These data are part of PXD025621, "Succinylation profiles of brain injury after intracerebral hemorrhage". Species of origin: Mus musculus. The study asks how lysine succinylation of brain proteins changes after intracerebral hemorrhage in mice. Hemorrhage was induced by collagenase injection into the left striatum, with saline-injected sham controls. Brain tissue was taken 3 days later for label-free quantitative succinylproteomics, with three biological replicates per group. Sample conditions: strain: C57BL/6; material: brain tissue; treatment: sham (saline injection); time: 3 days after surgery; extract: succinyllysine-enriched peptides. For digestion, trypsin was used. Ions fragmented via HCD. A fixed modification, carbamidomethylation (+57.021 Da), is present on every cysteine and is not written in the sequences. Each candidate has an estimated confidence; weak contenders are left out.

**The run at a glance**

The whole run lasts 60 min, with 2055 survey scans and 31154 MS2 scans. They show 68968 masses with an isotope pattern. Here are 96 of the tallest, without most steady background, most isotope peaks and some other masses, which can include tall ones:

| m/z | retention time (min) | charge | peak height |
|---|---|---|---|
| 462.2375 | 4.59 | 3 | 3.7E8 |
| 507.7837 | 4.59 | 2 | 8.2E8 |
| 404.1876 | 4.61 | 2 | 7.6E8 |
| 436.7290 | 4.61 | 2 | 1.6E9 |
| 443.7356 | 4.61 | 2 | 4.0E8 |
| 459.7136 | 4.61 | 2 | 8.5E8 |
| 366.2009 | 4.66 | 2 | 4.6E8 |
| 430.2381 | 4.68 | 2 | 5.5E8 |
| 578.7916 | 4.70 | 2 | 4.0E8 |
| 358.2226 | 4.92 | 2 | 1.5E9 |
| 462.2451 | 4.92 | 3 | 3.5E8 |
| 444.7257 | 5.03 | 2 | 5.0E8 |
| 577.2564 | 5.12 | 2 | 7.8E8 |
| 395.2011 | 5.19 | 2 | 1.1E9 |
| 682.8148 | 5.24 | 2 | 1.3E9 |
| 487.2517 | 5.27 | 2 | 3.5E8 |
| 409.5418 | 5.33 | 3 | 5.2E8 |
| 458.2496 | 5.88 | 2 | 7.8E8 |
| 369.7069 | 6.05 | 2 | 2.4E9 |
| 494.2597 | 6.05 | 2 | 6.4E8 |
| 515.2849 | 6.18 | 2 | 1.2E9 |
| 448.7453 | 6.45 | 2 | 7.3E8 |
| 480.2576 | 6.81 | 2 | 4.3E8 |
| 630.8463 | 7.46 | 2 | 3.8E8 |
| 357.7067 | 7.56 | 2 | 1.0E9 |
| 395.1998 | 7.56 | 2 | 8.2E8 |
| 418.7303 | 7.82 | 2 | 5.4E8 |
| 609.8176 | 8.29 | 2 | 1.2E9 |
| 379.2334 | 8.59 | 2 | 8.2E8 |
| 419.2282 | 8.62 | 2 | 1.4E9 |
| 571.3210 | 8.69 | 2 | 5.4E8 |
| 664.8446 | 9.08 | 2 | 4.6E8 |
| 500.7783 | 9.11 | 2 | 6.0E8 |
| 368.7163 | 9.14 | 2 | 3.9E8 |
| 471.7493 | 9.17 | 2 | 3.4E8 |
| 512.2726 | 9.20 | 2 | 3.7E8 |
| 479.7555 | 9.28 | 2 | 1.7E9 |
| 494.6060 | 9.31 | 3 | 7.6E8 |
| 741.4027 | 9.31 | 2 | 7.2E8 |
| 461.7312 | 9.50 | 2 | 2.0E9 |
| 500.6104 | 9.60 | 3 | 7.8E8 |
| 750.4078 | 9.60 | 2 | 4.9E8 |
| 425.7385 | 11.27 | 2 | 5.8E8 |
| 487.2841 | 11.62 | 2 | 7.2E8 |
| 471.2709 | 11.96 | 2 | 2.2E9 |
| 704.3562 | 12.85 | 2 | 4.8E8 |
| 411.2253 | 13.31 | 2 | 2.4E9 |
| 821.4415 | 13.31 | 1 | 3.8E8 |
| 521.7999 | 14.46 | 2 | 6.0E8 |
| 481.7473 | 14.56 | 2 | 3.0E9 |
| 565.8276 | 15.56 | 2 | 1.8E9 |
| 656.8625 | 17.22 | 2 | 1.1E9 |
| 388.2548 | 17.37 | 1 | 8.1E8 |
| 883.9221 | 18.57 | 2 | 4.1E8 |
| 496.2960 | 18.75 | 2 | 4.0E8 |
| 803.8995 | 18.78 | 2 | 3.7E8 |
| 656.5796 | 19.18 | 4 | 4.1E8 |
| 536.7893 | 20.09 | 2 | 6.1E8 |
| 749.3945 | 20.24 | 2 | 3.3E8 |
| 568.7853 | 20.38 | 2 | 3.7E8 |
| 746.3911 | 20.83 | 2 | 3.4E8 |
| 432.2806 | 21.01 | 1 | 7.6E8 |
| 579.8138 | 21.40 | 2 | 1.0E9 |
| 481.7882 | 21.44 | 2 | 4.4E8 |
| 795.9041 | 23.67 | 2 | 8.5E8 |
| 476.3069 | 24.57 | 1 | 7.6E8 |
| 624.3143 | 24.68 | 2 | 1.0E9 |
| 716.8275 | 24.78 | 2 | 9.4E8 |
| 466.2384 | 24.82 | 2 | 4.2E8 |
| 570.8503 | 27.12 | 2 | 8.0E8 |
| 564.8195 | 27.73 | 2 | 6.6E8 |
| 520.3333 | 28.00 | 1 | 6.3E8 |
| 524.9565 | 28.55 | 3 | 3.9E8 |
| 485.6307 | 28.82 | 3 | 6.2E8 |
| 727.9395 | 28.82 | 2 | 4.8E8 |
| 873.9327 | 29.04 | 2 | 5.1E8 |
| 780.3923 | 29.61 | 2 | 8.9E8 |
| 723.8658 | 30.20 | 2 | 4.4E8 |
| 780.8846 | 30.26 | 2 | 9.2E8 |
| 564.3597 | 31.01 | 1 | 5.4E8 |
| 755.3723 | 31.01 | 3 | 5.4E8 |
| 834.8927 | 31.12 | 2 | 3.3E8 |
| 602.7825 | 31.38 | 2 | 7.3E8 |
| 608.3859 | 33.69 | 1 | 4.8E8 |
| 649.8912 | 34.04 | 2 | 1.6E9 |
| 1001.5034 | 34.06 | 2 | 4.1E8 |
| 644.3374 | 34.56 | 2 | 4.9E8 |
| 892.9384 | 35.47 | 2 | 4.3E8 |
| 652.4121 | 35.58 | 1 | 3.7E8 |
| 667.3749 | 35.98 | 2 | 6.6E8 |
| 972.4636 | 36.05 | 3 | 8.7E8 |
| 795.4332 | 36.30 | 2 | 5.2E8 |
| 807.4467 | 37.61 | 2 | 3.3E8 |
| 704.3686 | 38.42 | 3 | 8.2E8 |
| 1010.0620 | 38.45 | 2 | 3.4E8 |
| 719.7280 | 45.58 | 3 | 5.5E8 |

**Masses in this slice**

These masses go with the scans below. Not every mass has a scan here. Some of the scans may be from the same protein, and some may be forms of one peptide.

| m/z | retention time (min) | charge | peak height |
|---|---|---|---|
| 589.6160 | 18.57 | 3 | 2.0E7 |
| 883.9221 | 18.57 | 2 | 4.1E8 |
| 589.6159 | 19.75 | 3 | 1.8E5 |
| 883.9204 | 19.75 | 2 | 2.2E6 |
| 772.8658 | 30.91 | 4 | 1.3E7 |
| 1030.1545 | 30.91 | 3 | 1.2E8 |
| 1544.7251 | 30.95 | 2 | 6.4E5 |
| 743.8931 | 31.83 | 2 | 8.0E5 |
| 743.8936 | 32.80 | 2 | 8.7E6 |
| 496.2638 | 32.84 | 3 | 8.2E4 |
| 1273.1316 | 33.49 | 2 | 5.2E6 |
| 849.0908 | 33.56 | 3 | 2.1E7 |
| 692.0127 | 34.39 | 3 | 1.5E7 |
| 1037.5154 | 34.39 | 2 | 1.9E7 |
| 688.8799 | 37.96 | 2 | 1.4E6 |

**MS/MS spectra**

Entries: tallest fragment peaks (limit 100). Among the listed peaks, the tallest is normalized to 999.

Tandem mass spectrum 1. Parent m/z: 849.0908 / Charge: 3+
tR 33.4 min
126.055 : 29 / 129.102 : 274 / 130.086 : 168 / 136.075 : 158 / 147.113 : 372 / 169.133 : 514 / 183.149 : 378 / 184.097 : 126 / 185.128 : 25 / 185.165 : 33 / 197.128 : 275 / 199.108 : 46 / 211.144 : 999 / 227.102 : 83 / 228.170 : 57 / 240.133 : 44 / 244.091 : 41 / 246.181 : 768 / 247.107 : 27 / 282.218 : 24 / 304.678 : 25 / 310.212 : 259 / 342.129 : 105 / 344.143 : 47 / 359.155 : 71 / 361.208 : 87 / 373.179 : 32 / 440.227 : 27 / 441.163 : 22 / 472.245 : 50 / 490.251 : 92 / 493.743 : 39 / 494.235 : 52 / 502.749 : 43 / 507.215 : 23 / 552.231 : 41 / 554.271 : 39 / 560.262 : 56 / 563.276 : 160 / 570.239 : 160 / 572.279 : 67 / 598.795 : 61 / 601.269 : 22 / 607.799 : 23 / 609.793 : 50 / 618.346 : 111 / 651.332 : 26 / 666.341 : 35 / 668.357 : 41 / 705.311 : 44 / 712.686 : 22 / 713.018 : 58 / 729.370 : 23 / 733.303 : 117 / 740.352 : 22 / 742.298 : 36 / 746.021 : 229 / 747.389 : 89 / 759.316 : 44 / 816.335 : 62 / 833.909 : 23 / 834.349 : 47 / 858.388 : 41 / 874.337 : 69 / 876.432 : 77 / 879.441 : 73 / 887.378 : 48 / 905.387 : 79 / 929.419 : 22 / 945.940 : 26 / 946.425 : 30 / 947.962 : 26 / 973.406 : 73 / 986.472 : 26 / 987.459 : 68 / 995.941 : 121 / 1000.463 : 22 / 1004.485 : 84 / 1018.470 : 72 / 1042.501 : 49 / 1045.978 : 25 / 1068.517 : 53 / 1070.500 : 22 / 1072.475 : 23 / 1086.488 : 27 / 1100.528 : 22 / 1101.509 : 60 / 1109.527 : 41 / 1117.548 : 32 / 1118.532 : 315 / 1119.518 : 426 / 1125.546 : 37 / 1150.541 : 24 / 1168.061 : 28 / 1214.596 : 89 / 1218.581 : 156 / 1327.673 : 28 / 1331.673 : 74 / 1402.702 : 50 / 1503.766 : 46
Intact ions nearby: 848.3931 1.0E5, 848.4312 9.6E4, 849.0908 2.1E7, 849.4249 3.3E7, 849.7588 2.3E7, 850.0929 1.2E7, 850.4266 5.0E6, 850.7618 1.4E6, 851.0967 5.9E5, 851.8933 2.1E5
Peptide: IPVPEDK[Succinyl]YTALVDQEEKEDVK
Probability: 99%
Alternatives: none in contention
Explained peaks: 129.10 -> y1-H2O, 130.09 -> y1-NH3, 136.08 -> Y immonium, 147.11 -> y1, 169.13 -> internal PV-CO, 183.15 -> a2, 185.13 -> internal AL, 197.13 -> internal PV, 199.11 -> internal PE-CO, 211.14 -> b2, 227.10 -> internal PE, 228.17 -> y2-H2O, 244.09 -> internal DQ, 246.18 -> y2, 282.22 -> a3, 310.21 -> b3, 342.13 -> internal PED, 344.14 -> internal DK[Succinyl], 361.21 -> y3, 440.23 -> b7++, 472.25 -> y4-H2O, 490.25 -> y4, 493.74 -> y8-H2O++, 494.24 -> y8-NH3++, 502.75 -> y8++, 560.26 -> y9++, 563.28 -> b9-H2O++, 570.24 -> internal PEDK[Succinyl], 572.28 -> b9++, 598.80 -> b10-H2O++, 607.80 -> b10++, 609.79 -> y10++, 618.35 -> y5, 651.33 -> b6, 666.34 -> y11++, 729.37 -> y6-H2O, 733.30 -> internal PEDK[Succinyl]Y, 746.02 -> y18+++, 747.39 -> y6, 833.91 -> y14++, 834.35 -> internal PEDK[Succinyl]YT, 876.43 -> y7, 879.44 -> b7, 947.96 -> y15++, 986.47 -> y8-H2O, 987.46 -> y8-NH3, 1004.49 -> y8, 1042.50 -> b8, 1101.51 -> y9-H2O, 1109.53 -> y18-H2O++, 1118.53 -> y18++, 1119.52 -> y9, 1125.55 -> b9-H2O, 1150.54 -> b19++, 1168.06 -> y19++, 1214.60 -> b10, 1218.58 -> y10, 1327.67 -> b11, 1331.67 -> y11, 1402.70 -> y12, 1503.77 -> y13

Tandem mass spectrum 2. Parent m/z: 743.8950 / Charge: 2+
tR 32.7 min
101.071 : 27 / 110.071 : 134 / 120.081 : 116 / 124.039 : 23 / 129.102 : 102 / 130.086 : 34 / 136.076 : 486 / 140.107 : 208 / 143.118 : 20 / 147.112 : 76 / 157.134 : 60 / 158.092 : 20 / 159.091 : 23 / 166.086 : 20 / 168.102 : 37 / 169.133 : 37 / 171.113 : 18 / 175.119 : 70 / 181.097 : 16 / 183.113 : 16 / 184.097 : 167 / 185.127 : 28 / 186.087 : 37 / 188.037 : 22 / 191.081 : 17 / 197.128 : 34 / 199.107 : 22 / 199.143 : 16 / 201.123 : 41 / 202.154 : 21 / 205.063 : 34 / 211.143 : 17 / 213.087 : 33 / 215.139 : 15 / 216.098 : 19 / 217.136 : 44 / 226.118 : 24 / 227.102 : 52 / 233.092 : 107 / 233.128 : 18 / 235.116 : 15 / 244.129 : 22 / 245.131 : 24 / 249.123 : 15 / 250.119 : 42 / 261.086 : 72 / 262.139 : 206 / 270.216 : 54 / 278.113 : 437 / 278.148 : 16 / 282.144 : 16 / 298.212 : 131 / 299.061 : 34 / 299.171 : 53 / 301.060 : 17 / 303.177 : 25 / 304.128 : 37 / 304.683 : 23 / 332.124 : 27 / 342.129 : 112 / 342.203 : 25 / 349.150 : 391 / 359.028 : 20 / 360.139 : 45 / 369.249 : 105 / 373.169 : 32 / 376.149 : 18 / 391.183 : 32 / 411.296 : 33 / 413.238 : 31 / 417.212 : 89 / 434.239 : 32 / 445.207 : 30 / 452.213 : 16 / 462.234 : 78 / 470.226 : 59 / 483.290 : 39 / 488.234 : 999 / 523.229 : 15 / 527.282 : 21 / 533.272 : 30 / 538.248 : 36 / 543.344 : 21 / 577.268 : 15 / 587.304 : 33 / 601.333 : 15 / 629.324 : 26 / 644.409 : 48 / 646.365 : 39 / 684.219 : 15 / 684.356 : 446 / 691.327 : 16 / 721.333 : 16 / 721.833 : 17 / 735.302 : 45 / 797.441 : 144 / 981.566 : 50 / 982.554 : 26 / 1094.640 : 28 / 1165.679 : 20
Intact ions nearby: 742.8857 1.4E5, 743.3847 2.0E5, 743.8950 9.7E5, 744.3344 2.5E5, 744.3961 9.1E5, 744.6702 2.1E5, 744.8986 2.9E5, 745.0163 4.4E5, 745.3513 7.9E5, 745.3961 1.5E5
Peptide: YNALK[Succinyl]IPVPEDK
Probability: 99%
Alternatives: none in contention
Explained peaks: 129.10 -> y1-H2O, 130.09 -> y1-NH3, 136.08 -> Y immonium, 147.11 -> y1, 157.13 -> internal AL-CO, 158.09 -> internal NA-CO, 169.13 -> internal PV-CO, 185.13 -> internal AL, 186.09 -> internal NA, 197.13 -> internal PV, 199.11 -> internal PE-CO, 211.14 -> internal IP, 227.10 -> internal PE, 244.13 -> y2-H2O, 250.12 -> a2, 261.09 -> b2-NH3, 262.14 -> y2, 278.11 -> b2, 299.17 -> internal NAL, 332.12 -> b3-NH3, 342.13 -> internal PED, 342.20 -> internal LK[Succinyl], 349.15 -> b3, 373.17 -> y3-H2O, 391.18 -> y3, 413.24 -> internal ALK[Succinyl], 434.24 -> a4, 445.21 -> b4-NH3, 462.23 -> b4, 470.23 -> y4-H2O, 488.23 -> y4, 527.28 -> internal NALK[Succinyl], 538.25 -> internal PVPED, 587.30 -> y5, 684.36 -> y6, 797.44 -> y7

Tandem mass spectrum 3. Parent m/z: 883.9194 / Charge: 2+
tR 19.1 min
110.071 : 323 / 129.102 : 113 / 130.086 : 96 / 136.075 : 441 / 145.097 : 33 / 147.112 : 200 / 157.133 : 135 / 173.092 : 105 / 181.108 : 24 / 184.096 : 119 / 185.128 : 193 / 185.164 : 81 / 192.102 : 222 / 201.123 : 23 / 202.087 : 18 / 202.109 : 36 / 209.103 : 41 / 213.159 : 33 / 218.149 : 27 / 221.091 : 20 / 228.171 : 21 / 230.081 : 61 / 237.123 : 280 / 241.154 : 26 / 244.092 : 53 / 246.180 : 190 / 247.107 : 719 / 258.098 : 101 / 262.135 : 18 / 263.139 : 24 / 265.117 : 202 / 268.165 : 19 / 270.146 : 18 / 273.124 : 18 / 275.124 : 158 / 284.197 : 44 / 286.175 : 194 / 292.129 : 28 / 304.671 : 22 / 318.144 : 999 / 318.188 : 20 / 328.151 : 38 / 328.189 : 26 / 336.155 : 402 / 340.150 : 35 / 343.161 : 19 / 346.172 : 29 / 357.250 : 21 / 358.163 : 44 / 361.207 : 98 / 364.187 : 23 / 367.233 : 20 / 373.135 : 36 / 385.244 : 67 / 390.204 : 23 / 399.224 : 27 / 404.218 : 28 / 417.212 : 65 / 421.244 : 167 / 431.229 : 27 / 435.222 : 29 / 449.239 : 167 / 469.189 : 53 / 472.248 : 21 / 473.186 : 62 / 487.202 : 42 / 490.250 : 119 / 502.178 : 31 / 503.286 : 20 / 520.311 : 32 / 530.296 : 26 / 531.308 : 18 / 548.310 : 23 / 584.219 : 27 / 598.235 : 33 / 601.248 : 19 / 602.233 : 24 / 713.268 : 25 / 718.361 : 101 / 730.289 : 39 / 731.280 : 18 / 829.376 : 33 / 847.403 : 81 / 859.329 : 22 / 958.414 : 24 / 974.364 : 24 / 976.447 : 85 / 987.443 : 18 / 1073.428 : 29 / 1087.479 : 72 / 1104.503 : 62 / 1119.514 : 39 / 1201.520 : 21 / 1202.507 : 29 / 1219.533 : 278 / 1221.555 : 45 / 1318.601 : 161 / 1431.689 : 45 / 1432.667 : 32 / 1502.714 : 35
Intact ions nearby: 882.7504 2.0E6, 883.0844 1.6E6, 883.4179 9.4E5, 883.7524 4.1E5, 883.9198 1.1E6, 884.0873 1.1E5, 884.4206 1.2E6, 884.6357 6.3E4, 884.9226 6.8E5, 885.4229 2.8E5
Against scan 1, the neutral mass is about 778.43 Da lighter. The peaks in common include scan 1's y1, y2, y3 and y4.
Peptide: YTALVDQEEK[Succinyl]EDVK
Probability: 99%
Alternatives: none in contention
Explained peaks: 129.10 -> y1-H2O, 130.09 -> y1-NH3, 136.08 -> Y immonium, 145.10 -> internal TA-CO, 147.11 -> y1, 157.13 -> internal AL-CO, 173.09 -> internal TA, 185.13 -> internal AL, 185.16 -> internal LV-CO, 213.16 -> internal LV, 228.17 -> y2-H2O, 237.12 -> a2, 244.09 -> internal DQ, 246.18 -> y2, 247.11 -> b2-H2O, 265.12 -> b2, 268.17 -> internal TAL-H2O, 284.20 -> internal ALV, 286.18 -> internal TAL, 318.14 -> b3-H2O, 328.19 -> internal LVD, 336.16 -> b3, 340.15 -> internal EK[Succinyl]-H2O, 343.16 -> internal VDQ, 358.16 -> internal EK[Succinyl], 361.21 -> y3, 373.14 -> internal DQE, 385.24 -> internal TALV, 399.22 -> internal ALVD, 421.24 -> a4, 431.23 -> b4-H2O, 449.24 -> b4, 469.19 -> internal EEK[Succinyl]-H2O, 473.19 -> internal K[Succinyl]ED, 487.20 -> internal EEK[Succinyl], 490.25 -> y4, 502.18 -> internal DQEE, 520.31 -> a5, 530.30 -> b5-H2O, 548.31 -> b5, 602.23 -> internal EK[Succinyl]ED, 718.36 -> y5, 847.40 -> y6, 976.45 -> y7, 1087.48 -> y8-NH3, 1104.50 -> y8, 1201.52 -> y9-H2O, 1202.51 -> y9-NH3, 1219.53 -> y9, 1318.60 -> y10, 1431.69 -> y11, 1502.71 -> y12

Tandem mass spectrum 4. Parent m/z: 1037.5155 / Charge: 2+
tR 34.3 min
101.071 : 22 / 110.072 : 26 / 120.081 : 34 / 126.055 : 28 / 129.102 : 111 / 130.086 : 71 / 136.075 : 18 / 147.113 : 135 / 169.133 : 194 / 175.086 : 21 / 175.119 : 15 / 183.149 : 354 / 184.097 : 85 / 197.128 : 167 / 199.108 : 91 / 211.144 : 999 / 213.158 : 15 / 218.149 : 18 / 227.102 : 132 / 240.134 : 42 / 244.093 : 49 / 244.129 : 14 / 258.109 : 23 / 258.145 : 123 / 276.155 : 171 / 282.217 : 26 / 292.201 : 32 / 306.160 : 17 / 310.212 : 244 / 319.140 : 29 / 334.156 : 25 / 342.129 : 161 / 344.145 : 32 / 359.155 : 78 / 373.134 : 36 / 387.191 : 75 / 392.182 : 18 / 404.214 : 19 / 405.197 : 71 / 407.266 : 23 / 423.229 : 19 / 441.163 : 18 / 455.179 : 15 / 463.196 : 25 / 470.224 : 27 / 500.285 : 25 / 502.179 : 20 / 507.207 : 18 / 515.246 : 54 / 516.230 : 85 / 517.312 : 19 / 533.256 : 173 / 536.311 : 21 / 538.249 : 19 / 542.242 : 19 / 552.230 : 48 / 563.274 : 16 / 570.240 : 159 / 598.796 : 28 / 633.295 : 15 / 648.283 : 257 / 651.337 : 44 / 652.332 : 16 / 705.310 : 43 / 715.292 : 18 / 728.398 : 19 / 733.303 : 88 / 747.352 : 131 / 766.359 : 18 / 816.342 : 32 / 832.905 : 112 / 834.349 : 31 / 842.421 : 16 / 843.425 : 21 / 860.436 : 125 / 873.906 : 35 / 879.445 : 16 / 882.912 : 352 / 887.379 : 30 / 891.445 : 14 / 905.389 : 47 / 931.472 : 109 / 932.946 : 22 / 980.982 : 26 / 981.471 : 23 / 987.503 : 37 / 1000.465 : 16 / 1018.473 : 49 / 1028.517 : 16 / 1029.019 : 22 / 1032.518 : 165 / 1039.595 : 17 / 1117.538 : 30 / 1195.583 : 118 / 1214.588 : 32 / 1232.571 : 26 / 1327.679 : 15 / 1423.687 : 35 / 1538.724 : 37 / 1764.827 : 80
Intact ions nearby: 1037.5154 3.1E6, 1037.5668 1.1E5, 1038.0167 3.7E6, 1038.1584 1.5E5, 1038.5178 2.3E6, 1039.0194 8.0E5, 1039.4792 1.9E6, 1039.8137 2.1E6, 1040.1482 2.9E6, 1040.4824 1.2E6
Relative to scan 1, the neutral mass is about 471.23 Da lighter. The peaks in common include that scan's b2, b3, b6, b7, b10, b11 and y1. Moved by the same mass: that scan's y6 to 276.16 (y2 here), y7 to 405.20 (y3 here), y8 to 533.26 (y4 here), y9 to 648.28 (y5 here), y10 to 747.35 (y6 here).
Peptide: IPVPEDK[Succinyl]YTALVDQEEK
Probability: 99%
Alternatives: none in contention
Explained peaks: 101.07 -> Q immonium, 129.10 -> y1-H2O, 130.09 -> y1-NH3, 136.08 -> Y immonium, 147.11 -> y1, 169.13 -> internal PV-CO, 183.15 -> a2, 197.13 -> internal PV, 199.11 -> internal PE-CO, 211.14 -> b2, 213.16 -> internal LV, 227.10 -> internal PE, 244.09 -> internal DQ, 258.11 -> internal QE, 258.15 -> y2-H2O, 276.16 -> y2, 282.22 -> a3, 292.20 -> b3-H2O, 310.21 -> b3, 342.13 -> internal PED, 344.15 -> internal DK[Succinyl], 373.13 -> internal DQE, 387.19 -> y3-H2O, 392.18 -> internal K[Succinyl]Y, 405.20 -> y3, 407.27 -> b4, 502.18 -> internal DQEE, 507.21 -> internal DK[Succinyl]Y, 515.25 -> y4-H2O, 516.23 -> y4-NH3, 533.26 -> y4, 536.31 -> b5, 538.25 -> internal PVPED, 563.27 -> b9-H2O++, 570.24 -> internal PEDK[Succinyl], 598.80 -> b10-H2O++, 648.28 -> y5, 651.34 -> b6, 733.30 -> internal PEDK[Succinyl]Y, 747.35 -> y6, 766.36 -> internal PVPEDK[Succinyl], 834.35 -> internal PEDK[Succinyl]YT, 842.42 -> y7-H2O, 860.44 -> y7, 873.91 -> y14-H2O++, 879.45 -> b7, 882.91 -> y14++, 931.47 -> y8, 1028.52 -> parent-H2O++, 1029.02 -> parent-H2O++ iso1, 1032.52 -> y9, 1195.58 -> y10, 1214.59 -> b10, 1327.68 -> b11, 1423.69 -> y11, 1538.72 -> y12, 1764.83 -> y14

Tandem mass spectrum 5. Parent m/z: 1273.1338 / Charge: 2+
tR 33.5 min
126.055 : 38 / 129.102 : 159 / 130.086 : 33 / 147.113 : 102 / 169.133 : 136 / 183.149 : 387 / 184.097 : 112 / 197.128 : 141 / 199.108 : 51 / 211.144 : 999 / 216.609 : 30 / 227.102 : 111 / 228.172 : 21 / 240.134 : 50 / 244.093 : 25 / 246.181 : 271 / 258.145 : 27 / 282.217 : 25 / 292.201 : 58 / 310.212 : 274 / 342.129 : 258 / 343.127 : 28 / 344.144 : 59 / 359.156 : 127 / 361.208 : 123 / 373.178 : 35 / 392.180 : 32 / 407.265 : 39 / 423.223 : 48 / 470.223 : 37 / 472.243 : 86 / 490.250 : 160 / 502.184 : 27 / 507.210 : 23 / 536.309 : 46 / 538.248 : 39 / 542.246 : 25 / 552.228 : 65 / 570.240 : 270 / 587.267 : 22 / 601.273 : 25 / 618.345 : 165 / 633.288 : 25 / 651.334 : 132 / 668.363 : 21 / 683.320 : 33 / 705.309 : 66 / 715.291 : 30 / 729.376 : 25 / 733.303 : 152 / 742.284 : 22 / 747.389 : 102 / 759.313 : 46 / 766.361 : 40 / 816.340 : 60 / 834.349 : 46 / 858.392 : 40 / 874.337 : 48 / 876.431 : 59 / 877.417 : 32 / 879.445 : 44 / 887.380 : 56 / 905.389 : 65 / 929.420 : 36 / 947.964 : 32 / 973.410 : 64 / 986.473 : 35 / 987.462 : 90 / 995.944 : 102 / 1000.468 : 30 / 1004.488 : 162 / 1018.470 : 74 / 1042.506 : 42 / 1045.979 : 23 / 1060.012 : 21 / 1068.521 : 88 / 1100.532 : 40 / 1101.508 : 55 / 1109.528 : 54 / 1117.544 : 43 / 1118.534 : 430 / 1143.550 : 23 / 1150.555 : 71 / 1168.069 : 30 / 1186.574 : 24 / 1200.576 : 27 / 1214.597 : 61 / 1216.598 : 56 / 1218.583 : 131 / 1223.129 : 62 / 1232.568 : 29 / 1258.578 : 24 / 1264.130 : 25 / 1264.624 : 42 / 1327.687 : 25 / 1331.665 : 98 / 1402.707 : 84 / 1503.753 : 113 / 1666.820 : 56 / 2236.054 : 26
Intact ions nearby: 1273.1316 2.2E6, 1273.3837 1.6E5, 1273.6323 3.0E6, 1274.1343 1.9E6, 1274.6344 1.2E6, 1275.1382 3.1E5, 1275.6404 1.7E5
Same neutral mass as scan 1, at another charge and at about the same time. The peaks in common include scan 1's y8, y10, y11, y12, y13, y15++, y18++ and y19++.
Peptide: IPVPEDK[Succinyl]YTALVDQEEKEDVK
Probability: 99%
Alternatives: none in contention
Explained peaks: 129.10 -> y1-H2O, 130.09 -> y1-NH3, 147.11 -> y1, 169.13 -> internal PV-CO, 183.15 -> a2, 197.13 -> internal PV, 199.11 -> internal PE-CO, 211.14 -> b2, 227.10 -> internal PE, 228.17 -> y2-H2O, 240.13 -> internal EK-H2O, 244.09 -> internal DQ, 246.18 -> y2, 258.15 -> internal EK, 282.22 -> a3, 292.20 -> b3-H2O, 310.21 -> b3, 342.13 -> internal PED, 344.14 -> internal DK[Succinyl], 361.21 -> y3, 392.18 -> internal K[Succinyl]Y, 407.27 -> b4, 423.22 -> internal PVPE, 472.24 -> y4-H2O, 490.25 -> y4, 507.21 -> internal DK[Succinyl]Y, 536.31 -> b5, 538.25 -> internal PVPED, 570.24 -> internal PEDK[Succinyl], 618.35 -> y5, 651.33 -> b6, 729.38 -> y6-H2O, 733.30 -> internal PEDK[Succinyl]Y, 747.39 -> y6, 766.36 -> internal PVPEDK[Succinyl], 834.35 -> internal PEDK[Succinyl]YT, 876.43 -> y7, 879.45 -> b7, 947.96 -> y15++, 986.47 -> y8-H2O, 987.46 -> y8-NH3, 1004.49 -> y8, 1042.51 -> b8, 1101.51 -> y9-H2O, 1109.53 -> y18-H2O++, 1118.53 -> y18++, 1143.55 -> b9, 1168.07 -> y19++, 1200.58 -> y10-H2O, 1214.60 -> b10, 1216.60 -> y20++, 1218.58 -> y10, 1264.13 -> parent-H2O++, 1264.62 -> parent-NH3++, 1327.69 -> b11, 1331.67 -> y11, 1402.71 -> y12, 1503.75 -> y13, 1666.82 -> y14, 2236.05 -> y18

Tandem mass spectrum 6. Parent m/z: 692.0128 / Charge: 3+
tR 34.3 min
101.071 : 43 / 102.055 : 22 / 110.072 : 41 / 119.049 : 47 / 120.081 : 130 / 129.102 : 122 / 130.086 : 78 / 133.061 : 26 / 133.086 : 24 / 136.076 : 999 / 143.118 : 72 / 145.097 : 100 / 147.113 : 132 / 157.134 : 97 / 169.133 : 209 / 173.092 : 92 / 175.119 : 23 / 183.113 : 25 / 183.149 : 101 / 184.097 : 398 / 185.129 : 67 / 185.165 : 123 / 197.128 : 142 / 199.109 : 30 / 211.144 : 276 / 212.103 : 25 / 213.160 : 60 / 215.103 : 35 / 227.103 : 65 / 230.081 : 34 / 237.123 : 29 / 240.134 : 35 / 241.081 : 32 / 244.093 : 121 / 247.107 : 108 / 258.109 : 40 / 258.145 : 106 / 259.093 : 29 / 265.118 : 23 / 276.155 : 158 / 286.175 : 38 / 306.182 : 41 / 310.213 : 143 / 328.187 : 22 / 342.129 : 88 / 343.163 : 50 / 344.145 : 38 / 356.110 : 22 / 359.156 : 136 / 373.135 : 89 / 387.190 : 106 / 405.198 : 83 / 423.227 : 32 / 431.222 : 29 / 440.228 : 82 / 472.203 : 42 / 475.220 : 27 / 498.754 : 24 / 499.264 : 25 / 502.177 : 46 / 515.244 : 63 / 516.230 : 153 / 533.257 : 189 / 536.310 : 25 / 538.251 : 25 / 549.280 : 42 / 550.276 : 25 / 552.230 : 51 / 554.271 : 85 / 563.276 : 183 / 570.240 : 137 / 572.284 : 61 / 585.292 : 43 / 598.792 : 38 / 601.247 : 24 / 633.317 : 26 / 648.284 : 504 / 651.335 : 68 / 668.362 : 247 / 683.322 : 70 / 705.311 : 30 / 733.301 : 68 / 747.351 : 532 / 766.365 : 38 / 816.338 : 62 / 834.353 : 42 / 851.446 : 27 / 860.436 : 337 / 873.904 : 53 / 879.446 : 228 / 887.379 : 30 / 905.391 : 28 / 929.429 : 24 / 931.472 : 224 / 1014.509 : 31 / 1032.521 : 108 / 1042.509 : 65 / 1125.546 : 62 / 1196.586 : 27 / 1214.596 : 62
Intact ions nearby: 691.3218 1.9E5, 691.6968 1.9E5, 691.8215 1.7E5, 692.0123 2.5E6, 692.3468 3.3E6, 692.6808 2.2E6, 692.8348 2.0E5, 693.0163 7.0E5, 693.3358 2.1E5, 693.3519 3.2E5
The same neutral mass as scan 4, at another charge and at about the same time. Shared peaks include that scan's y2, y3, y4, y5, y6, y7, y8 and y9.
Peptide: IPVPEDK[Succinyl]YTALVDQEEK
Probability: 99%
Alternatives: none in contention
Explained peaks: 101.07 -> Q immonium, 102.06 -> E immonium, 129.10 -> y1-H2O, 130.09 -> y1-NH3, 136.08 -> Y immonium, 145.10 -> internal TA-CO, 147.11 -> y1, 157.13 -> internal AL-CO, 169.13 -> internal PV-CO, 173.09 -> internal TA, 183.15 -> a2, 185.13 -> internal AL, 185.17 -> internal LV-CO, 197.13 -> internal PV, 199.11 -> internal PE-CO, 211.14 -> b2, 213.16 -> internal LV, 215.10 -> internal VD, 227.10 -> internal PE, 237.12 -> internal YT-CO, 241.08 -> internal EE-H2O, 244.09 -> internal DQ, 247.11 -> internal YT-H2O, 258.11 -> internal QE, 258.15 -> y2-H2O, 259.09 -> internal EE, 265.12 -> internal YT, 276.16 -> y2, 286.18 -> internal TAL, 310.21 -> b3, 328.19 -> internal LVD, 342.13 -> internal PED, 343.16 -> internal VDQ, 344.15 -> internal DK[Succinyl], 373.14 -> internal DQE, 387.19 -> y3-H2O, 405.20 -> y3, 431.22 -> b7-H2O++, 440.23 -> b7++, 472.20 -> internal VDQE, 502.18 -> internal DQEE, 515.24 -> y4-H2O, 516.23 -> y4-NH3, 533.26 -> y4, 536.31 -> b5, 538.25 -> internal PVPED, 563.28 -> b9-H2O++, 570.24 -> internal PEDK[Succinyl], 572.28 -> b9++, 598.79 -> b10-H2O++, 648.28 -> y5, 651.34 -> b6, 733.30 -> internal PEDK[Succinyl]Y, 747.35 -> y6, 766.37 -> internal PVPEDK[Succinyl], 834.35 -> internal PEDK[Succinyl]YT, 851.45 -> a7, 860.44 -> y7, 873.90 -> y14-H2O++, 879.45 -> b7, 931.47 -> y8, 1014.51 -> y9-H2O, 1032.52 -> y9, 1042.51 -> b8, 1125.55 -> b9-H2O, 1196.59 -> b10-H2O, 1214.60 -> b10

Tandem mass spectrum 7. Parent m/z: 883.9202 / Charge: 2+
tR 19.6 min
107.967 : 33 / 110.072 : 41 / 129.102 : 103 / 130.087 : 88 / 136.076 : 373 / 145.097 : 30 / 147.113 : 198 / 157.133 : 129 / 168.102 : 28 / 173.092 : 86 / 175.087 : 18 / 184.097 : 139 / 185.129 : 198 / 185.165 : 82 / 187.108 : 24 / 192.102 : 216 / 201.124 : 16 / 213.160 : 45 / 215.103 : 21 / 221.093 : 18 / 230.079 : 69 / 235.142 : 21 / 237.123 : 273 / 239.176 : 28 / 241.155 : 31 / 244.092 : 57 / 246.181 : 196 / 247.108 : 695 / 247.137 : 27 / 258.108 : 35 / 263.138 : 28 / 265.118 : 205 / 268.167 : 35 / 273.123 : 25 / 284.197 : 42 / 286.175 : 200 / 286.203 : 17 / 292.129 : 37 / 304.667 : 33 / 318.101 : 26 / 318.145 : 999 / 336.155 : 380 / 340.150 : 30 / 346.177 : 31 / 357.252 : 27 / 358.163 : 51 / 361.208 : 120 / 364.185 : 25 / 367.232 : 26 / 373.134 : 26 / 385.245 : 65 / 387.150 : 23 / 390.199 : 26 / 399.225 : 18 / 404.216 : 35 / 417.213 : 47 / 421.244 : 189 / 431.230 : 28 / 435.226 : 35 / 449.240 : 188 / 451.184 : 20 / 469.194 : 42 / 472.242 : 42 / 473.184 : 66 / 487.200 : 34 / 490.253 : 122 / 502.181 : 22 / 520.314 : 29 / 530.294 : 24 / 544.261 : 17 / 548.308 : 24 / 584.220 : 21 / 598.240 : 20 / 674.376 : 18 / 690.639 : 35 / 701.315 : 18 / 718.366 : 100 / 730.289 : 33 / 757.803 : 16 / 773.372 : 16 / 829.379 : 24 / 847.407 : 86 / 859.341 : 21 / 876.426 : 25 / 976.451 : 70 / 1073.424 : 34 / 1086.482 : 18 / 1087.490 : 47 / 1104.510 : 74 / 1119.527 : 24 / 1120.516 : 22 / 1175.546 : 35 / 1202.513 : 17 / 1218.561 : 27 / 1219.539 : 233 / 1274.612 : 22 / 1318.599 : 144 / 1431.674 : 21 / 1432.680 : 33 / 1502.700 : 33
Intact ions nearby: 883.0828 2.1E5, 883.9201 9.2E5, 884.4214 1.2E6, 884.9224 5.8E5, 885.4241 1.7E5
Same precursor as scan 3 and at about the same time. Shared peaks include that scan's y5, y6, y7, y8, y9, y10, y11 and y12.
Peptide: YTALVDQEEK[Succinyl]EDVK
Probability: 99%
Alternatives: none in contention
Explained peaks: 129.10 -> y1-H2O, 130.09 -> y1-NH3, 136.08 -> Y immonium, 145.10 -> internal TA-CO, 147.11 -> y1, 157.13 -> internal AL-CO, 173.09 -> internal TA, 185.13 -> internal AL, 185.17 -> internal LV-CO, 187.11 -> internal VD-CO, 213.16 -> internal LV, 215.10 -> internal VD, 237.12 -> a2, 244.09 -> internal DQ, 246.18 -> y2, 247.11 -> b2-H2O, 258.11 -> internal QE, 265.12 -> b2, 268.17 -> internal TAL-H2O, 284.20 -> internal ALV, 286.18 -> internal TAL, 318.15 -> b3-H2O, 336.16 -> b3, 340.15 -> internal EK[Succinyl]-H2O, 358.16 -> internal EK[Succinyl], 361.21 -> y3, 373.13 -> internal DQE, 385.25 -> internal TALV, 387.15 -> internal QEE, 399.23 -> internal ALVD, 421.24 -> a4, 431.23 -> b4-H2O, 449.24 -> b4, 472.24 -> y4-H2O, 490.25 -> y4, 502.18 -> internal DQEE, 520.31 -> a5, 530.29 -> b5-H2O, 548.31 -> b5, 718.37 -> y5, 773.37 -> b7-H2O, 847.41 -> y6, 976.45 -> y7, 1086.48 -> y8-H2O, 1087.49 -> y8-NH3, 1104.51 -> y8, 1202.51 -> y9-NH3, 1219.54 -> y9, 1318.60 -> y10, 1431.67 -> y11, 1432.68 -> y11 iso1, 1502.70 -> y12

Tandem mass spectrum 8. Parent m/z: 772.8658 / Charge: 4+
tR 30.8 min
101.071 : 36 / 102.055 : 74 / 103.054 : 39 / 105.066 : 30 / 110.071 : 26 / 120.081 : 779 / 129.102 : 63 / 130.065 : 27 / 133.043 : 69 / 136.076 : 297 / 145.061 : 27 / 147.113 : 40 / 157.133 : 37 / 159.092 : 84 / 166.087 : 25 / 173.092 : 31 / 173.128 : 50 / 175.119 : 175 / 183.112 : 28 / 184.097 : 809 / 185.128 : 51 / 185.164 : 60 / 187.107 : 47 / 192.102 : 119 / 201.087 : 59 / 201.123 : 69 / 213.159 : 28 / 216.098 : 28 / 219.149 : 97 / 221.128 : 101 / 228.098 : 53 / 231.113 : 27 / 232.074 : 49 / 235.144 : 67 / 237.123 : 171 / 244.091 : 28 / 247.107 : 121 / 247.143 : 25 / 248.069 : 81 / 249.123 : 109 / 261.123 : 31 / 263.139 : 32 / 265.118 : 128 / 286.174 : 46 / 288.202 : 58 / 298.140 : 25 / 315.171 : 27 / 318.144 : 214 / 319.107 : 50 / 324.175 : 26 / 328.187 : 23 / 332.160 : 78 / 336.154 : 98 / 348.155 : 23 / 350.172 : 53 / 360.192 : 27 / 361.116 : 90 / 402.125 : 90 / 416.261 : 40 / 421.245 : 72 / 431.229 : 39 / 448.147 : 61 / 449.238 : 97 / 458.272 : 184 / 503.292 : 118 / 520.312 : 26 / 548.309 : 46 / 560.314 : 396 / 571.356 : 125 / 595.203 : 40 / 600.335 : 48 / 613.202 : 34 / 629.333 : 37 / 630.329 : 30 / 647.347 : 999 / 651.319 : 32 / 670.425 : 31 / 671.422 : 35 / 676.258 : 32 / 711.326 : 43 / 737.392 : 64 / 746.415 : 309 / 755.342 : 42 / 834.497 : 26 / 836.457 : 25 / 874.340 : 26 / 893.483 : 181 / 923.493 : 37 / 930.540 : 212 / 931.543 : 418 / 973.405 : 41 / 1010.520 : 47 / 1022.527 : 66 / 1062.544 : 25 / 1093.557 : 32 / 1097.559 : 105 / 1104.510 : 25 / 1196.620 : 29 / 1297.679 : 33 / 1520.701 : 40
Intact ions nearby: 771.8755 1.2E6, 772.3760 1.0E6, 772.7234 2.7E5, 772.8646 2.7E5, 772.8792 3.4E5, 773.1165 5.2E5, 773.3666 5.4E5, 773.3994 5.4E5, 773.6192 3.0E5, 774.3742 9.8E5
Against scan 7, the neutral mass is about 1321.61 Da heavier. The peaks in common include that scan's b2, b3, b4 and b5.
Peptide: YTALVDQEEKEDVK[Succinyl]SCAEFVSGSQLR
Probability: 95%
Alternatives: none in contention
Explained peaks: 101.07 -> Q immonium, 102.06 -> E immonium, 120.08 -> F immonium, 133.04 -> C(cam) immonium, 136.08 -> Y immonium, 145.06 -> internal SG, 157.13 -> internal AL-CO, 173.09 -> internal TA, 175.12 -> y1, 185.13 -> internal AL, 185.16 -> internal LV-CO, 187.11 -> internal VS, 201.09 -> internal AE, 213.16 -> internal LV, 216.10 -> internal SQ, 219.15 -> internal FV-CO, 232.07 -> internal CA, 237.12 -> a2, 244.09 -> internal DQ, 247.11 -> b2-H2O, 247.14 -> internal FV, 248.07 -> internal SC, 265.12 -> b2, 286.17 -> internal TAL, 288.20 -> y2, 315.17 -> y6-H2O++, 318.14 -> b3-H2O, 319.11 -> internal SCA, 324.18 -> y6++, 328.19 -> internal VK[Succinyl], 336.15 -> b3, 348.16 -> internal AEF, 361.12 -> internal CAE, 416.26 -> y3, 421.25 -> a4, 431.23 -> b4-H2O, 448.15 -> internal SCAE, 449.24 -> b4, 503.29 -> y4, 520.31 -> a5, 548.31 -> b5, 560.31 -> y5, 629.33 -> y6-H2O, 647.35 -> y6, 711.33 -> b12++, 746.42 -> y7, 893.48 -> y8, 1022.53 -> y9, 1093.56 -> y10, 1520.70 -> b13

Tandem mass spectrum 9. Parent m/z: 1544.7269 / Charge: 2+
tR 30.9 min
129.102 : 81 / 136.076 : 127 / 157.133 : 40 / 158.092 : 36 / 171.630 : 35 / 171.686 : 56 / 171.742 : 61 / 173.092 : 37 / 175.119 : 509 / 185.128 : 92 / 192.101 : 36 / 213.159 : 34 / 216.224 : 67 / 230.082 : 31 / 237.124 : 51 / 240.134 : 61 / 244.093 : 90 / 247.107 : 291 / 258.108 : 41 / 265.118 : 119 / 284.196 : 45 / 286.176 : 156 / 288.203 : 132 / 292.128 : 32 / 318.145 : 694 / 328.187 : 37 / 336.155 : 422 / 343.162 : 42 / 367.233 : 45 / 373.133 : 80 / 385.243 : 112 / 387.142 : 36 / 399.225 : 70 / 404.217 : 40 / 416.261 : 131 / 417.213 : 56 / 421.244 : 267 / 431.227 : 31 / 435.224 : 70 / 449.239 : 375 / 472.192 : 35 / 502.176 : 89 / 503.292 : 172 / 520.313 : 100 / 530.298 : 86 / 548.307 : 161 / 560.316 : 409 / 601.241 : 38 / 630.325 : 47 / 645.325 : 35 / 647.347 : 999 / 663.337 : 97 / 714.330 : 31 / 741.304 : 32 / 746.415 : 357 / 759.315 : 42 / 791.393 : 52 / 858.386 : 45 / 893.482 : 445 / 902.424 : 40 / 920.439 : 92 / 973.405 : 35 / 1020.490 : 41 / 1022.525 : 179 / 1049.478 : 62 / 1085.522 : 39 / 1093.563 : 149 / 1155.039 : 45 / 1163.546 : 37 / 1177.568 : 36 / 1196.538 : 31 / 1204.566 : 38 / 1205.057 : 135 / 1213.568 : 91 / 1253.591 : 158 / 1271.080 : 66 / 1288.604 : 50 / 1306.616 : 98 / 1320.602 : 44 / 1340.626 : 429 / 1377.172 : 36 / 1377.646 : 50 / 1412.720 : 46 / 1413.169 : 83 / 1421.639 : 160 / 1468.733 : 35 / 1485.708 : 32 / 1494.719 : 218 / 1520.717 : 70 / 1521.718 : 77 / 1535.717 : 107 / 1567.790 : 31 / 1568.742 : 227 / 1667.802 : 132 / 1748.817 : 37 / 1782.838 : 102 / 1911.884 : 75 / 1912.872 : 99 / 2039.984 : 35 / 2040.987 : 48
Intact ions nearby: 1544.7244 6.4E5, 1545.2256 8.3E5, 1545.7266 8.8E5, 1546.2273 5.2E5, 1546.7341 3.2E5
Same neutral mass as scan 8, in a different charge state and at about the same time. Recurring here: scan 8's y3, y4, y5, y6, y7, y8, y9 and y10.
Peptide: YTALVDQEEKEDVK[Succinyl]SCAEFVSGSQLR
Probability: 99%
Alternatives: none in contention
Explained peaks: 136.08 -> Y immonium, 157.13 -> internal AL-CO, 158.09 -> y1-NH3, 173.09 -> internal TA, 175.12 -> y1, 185.13 -> internal AL, 213.16 -> internal LV, 237.12 -> a2, 244.09 -> internal DQ, 247.11 -> b2-H2O, 258.11 -> internal QE, 265.12 -> b2, 284.20 -> internal ALV, 286.18 -> internal TAL, 288.20 -> y2, 318.15 -> b3-H2O, 328.19 -> internal VK[Succinyl], 336.16 -> b3, 343.16 -> internal VDQ, 373.13 -> internal DQE, 385.24 -> internal TALV, 399.23 -> internal ALVD, 416.26 -> y3, 421.24 -> a4, 431.23 -> b4-H2O, 449.24 -> b4, 502.18 -> internal DQEE, 503.29 -> y4, 520.31 -> a5, 530.30 -> b5-H2O, 548.31 -> b5, 560.32 -> y5, 630.33 -> y6-NH3, 645.33 -> b6-H2O, 647.35 -> y6, 663.34 -> b6, 746.42 -> y7, 791.39 -> b7, 893.48 -> y8, 902.42 -> b8-H2O, 920.44 -> b8, 1020.49 -> y17++, 1022.53 -> y9, 1049.48 -> b9, 1093.56 -> y10, 1177.57 -> b10, 1204.57 -> y20-H2O++, 1205.06 -> y20-NH3++, 1213.57 -> y20++, 1253.59 -> y11, 1271.08 -> y21++, 1288.60 -> b11-H2O, 1306.62 -> b11, 1320.60 -> y22++, 1340.63 -> y12, 1421.64 -> b12, 1520.72 -> b13, 1521.72 -> b13 iso1, 1535.72 -> parent-H2O++, 1568.74 -> y13, 1667.80 -> y14, 1748.82 -> b14, 1782.84 -> y15, 1911.88 -> y16, 1912.87 -> y16 iso1, 2039.98 -> y17, 2040.99 -> y17 iso1

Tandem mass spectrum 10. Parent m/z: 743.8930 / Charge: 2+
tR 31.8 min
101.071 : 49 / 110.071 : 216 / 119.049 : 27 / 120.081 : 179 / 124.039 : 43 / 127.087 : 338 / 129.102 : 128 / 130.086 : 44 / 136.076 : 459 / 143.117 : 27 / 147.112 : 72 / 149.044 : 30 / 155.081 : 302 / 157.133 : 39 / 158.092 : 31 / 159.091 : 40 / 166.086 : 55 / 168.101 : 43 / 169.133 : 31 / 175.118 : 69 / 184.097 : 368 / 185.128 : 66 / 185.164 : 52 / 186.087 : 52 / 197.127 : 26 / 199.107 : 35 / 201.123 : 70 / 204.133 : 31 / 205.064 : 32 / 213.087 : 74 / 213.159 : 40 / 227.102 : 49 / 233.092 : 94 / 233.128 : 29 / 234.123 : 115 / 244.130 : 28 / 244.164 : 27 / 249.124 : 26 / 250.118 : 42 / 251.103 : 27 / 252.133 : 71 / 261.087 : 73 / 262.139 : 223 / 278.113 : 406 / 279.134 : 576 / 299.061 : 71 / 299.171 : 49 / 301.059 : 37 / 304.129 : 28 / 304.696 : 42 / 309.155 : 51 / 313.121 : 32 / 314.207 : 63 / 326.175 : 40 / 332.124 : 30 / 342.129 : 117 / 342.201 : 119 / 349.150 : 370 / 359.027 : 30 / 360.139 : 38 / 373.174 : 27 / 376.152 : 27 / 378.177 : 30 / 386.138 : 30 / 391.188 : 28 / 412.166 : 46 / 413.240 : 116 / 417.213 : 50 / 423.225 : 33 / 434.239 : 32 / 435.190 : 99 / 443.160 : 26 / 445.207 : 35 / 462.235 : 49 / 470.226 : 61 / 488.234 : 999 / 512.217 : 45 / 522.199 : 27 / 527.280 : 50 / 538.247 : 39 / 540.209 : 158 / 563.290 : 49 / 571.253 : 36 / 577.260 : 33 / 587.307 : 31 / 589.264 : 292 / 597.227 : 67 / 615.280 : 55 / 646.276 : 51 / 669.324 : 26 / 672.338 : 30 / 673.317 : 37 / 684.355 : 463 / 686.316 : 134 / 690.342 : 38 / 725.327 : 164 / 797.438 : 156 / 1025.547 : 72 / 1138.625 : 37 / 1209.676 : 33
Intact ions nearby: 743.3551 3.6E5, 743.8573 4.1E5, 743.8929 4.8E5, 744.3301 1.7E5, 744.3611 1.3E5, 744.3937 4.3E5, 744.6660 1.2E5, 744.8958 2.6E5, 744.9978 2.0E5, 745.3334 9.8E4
The same precursor as scan 2. Recurring here: scan 2's b4, y1, y2, y3, y4, y5, y6 and y7.
Peptide: YNALK[Succinyl]IPVPEDK
Probability: 99%
Alternatives: none in contention
Explained peaks: 129.10 -> y1-H2O, 130.09 -> y1-NH3, 136.08 -> Y immonium, 147.11 -> y1, 244.13 -> y2-H2O, 250.12 -> a2, 261.09 -> b2-NH3, 262.14 -> y2, 278.11 -> b2, 299.17 -> internal NAL, 332.12 -> b3-NH3, 342.13 -> internal PED, 349.15 -> b3, 373.17 -> y3-H2O, 391.19 -> y3, 413.24 -> internal ALK[Succinyl], 423.23 -> internal PVPE, 434.24 -> a4, 445.21 -> b4-NH3, 462.24 -> b4, 470.23 -> y4-H2O, 488.23 -> y4, 527.28 -> internal NALK[Succinyl], 538.25 -> internal PVPED, 587.31 -> y5, 672.34 -> b5-H2O, 673.32 -> b5-NH3, 684.36 -> y6, 690.34 -> b5, 797.44 -> y7, 1025.55 -> y8, 1138.63 -> y9, 1209.68 -> y10

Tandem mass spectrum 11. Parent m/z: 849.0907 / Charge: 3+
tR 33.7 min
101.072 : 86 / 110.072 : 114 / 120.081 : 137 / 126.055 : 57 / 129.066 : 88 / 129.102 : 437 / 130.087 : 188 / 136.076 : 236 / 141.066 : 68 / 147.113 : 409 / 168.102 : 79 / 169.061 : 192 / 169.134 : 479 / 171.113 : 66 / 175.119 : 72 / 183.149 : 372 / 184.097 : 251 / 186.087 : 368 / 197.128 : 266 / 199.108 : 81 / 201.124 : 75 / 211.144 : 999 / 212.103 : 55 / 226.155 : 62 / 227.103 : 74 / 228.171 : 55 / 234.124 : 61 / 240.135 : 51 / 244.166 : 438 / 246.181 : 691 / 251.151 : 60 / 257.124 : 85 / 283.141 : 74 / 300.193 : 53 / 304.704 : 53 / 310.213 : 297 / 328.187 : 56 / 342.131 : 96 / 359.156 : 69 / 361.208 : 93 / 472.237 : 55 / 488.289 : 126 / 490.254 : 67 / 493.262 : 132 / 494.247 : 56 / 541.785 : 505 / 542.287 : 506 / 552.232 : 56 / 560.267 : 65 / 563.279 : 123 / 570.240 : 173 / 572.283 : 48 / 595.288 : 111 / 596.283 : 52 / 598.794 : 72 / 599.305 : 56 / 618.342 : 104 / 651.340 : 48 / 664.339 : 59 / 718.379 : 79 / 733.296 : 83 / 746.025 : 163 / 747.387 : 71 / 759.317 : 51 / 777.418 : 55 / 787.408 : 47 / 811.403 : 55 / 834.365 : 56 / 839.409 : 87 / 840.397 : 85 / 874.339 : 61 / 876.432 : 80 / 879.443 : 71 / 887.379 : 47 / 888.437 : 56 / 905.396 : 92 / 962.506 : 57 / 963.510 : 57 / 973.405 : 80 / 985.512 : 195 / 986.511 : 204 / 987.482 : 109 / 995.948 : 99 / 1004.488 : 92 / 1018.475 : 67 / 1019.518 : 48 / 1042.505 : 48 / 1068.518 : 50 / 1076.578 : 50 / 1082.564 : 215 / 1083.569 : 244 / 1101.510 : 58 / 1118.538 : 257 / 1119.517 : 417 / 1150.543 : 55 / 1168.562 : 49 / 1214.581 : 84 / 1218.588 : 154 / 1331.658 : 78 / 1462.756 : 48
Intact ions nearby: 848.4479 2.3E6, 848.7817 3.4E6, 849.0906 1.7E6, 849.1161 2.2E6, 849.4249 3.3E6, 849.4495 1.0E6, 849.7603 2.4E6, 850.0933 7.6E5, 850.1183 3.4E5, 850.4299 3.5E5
The same precursor as scan 1 and at about the same time. Shared peaks include scan 1's y7, y8, y9, y9++, y10, y11, y18++ and y18+++.
Peptide: IPVPEDK[Succinyl]YTALVDQEEKEDVK
Probability: 99%
Alternatives: none in contention
Explained peaks: 101.07 -> Q immonium, 129.10 -> y1-H2O, 130.09 -> y1-NH3, 136.08 -> Y immonium, 147.11 -> y1, 183.15 -> a2, 211.14 -> b2, 228.17 -> y2-H2O, 246.18 -> y2, 310.21 -> b3, 328.19 -> internal LVD, 342.13 -> internal PED, 361.21 -> y3, 472.24 -> y4-H2O, 490.25 -> y4, 560.27 -> y9++, 563.28 -> b9-H2O++, 570.24 -> internal PEDK[Succinyl], 572.28 -> b9++, 598.79 -> b10-H2O++, 618.34 -> y5, 651.34 -> b6, 664.34 -> b11++, 746.03 -> y18+++, 747.39 -> y6, 876.43 -> y7, 879.44 -> b7, 1004.49 -> y8, 1019.52 -> b17-H2O++, 1042.51 -> b8, 1101.51 -> y9-H2O, 1118.54 -> y18++, 1119.52 -> y9, 1150.54 -> b19++, 1214.58 -> b10, 1218.59 -> y10, 1331.66 -> y11

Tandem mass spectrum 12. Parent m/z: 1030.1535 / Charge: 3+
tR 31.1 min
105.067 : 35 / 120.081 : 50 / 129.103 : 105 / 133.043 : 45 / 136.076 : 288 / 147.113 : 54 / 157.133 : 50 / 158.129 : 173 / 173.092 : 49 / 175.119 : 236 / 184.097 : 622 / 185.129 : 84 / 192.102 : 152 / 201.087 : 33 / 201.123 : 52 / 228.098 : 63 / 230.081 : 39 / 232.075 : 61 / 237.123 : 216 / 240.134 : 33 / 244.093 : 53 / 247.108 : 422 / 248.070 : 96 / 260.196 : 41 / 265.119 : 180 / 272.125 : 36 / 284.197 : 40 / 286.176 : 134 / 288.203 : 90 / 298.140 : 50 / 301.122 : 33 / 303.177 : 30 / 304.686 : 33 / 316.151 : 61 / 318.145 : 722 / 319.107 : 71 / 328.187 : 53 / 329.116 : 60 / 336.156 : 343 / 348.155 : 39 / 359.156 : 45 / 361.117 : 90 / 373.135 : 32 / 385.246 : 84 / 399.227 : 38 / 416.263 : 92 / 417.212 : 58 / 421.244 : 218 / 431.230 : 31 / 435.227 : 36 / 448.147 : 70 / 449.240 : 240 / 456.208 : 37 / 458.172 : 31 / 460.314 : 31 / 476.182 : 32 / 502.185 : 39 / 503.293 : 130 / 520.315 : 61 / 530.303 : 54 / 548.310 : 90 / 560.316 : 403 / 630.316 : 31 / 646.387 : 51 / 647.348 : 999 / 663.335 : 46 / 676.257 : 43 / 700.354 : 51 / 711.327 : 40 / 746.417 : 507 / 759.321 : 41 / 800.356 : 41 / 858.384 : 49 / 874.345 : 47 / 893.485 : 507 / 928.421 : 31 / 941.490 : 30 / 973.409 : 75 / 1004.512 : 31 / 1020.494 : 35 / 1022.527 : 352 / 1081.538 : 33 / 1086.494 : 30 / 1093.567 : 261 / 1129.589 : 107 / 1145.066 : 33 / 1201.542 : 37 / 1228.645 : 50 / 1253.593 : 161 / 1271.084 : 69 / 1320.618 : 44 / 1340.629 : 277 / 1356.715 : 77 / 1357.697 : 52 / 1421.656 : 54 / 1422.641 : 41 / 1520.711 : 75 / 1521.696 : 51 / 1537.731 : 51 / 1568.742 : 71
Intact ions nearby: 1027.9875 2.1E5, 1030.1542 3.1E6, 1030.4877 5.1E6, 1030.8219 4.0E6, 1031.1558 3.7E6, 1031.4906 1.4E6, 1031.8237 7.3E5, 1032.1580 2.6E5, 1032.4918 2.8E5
The same neutral mass as scan 9, in a different charge state and at about the same time. The peaks in common include that scan's y9, y10, y11, y12, y13, y17++, y21++ and y22++.
Peptide: YTALVDQEEKEDVK[Succinyl]SCAEFVSGSQLR
Probability: 99%
Alternatives: none in contention
Explained peaks: 120.08 -> F immonium, 133.04 -> C(cam) immonium, 136.08 -> Y immonium, 157.13 -> internal AL-CO, 173.09 -> internal TA, 175.12 -> y1, 185.13 -> internal AL, 201.09 -> internal AE, 232.08 -> internal CA, 237.12 -> a2, 244.09 -> internal DQ, 247.11 -> b2-H2O, 248.07 -> internal SC, 265.12 -> b2, 284.20 -> internal ALV, 286.18 -> internal TAL, 288.20 -> y2, 298.14 -> internal K[Succinyl]S-H2O, 316.15 -> internal K[Succinyl]S, 318.15 -> b3-H2O, 319.11 -> internal SCA, 328.19 -> internal VK[Succinyl], 336.16 -> b3, 348.16 -> internal AEF, 361.12 -> internal CAE, 373.14 -> internal DQE, 385.25 -> internal TALV, 399.23 -> internal ALVD, 416.26 -> y3, 421.24 -> a4, 431.23 -> b4-H2O, 449.24 -> b4, 458.17 -> internal K[Succinyl]SC-H2O, 476.18 -> internal K[Succinyl]SC, 503.29 -> y4, 520.32 -> a5, 530.30 -> b5-H2O, 548.31 -> b5, 560.32 -> y5, 630.32 -> y6-NH3, 647.35 -> y6, 663.34 -> b6, 711.33 -> b12++, 746.42 -> y7, 893.49 -> y8, 1004.51 -> y9-H2O, 1020.49 -> y17++, 1022.53 -> y9, 1093.57 -> y10, 1253.59 -> y11, 1271.08 -> y21++, 1320.62 -> y22++, 1340.63 -> y12, 1421.66 -> b12, 1520.71 -> b13, 1568.74 -> y13

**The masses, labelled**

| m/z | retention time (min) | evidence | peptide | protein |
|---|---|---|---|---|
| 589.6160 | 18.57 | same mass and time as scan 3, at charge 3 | YTALVDQEEK[Succinyl]EDVK | Atp5pd |
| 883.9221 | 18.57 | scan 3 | YTALVDQEEK[Succinyl]EDVK | Atp5pd |
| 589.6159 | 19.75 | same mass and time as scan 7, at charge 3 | YTALVDQEEK[Succinyl]EDVK | Atp5pd |
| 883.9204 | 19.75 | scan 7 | YTALVDQEEK[Succinyl]EDVK | Atp5pd |
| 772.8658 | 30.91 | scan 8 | YTALVDQEEKEDVK[Succinyl]SCAEFVSGSQLR | Atp5pd |
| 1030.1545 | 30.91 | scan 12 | YTALVDQEEKEDVK[Succinyl]SCAEFVSGSQLR | Atp5pd |
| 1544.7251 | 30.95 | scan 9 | YTALVDQEEKEDVK[Succinyl]SCAEFVSGSQLR | Atp5pd |
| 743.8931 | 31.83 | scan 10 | YNALK[Succinyl]IPVPEDK | Atp5pd |
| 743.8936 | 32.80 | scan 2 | YNALK[Succinyl]IPVPEDK | Atp5pd |
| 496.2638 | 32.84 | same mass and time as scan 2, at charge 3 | YNALK[Succinyl]IPVPEDK | Atp5pd |
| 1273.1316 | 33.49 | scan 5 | IPVPEDK[Succinyl]YTALVDQEEKEDVK | Atp5pd |
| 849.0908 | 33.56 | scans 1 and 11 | IPVPEDK[Succinyl]YTALVDQEEKEDVK | Atp5pd |
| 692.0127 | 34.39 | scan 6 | IPVPEDK[Succinyl]YTALVDQEEK | Atp5pd |
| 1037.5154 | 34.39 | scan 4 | IPVPEDK[Succinyl]YTALVDQEEK | Atp5pd |
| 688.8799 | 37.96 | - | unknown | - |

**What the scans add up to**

- Scans 1, 2, 3, 4, 5, 6, 7, 8, 9, 10, 11 and 12: 5 peptides of ATP synthase peripheral stalk subunit d, mitochondrial (Atp5pd, Q9DCX2). These scans cover residues 74-111 of its 161 residues.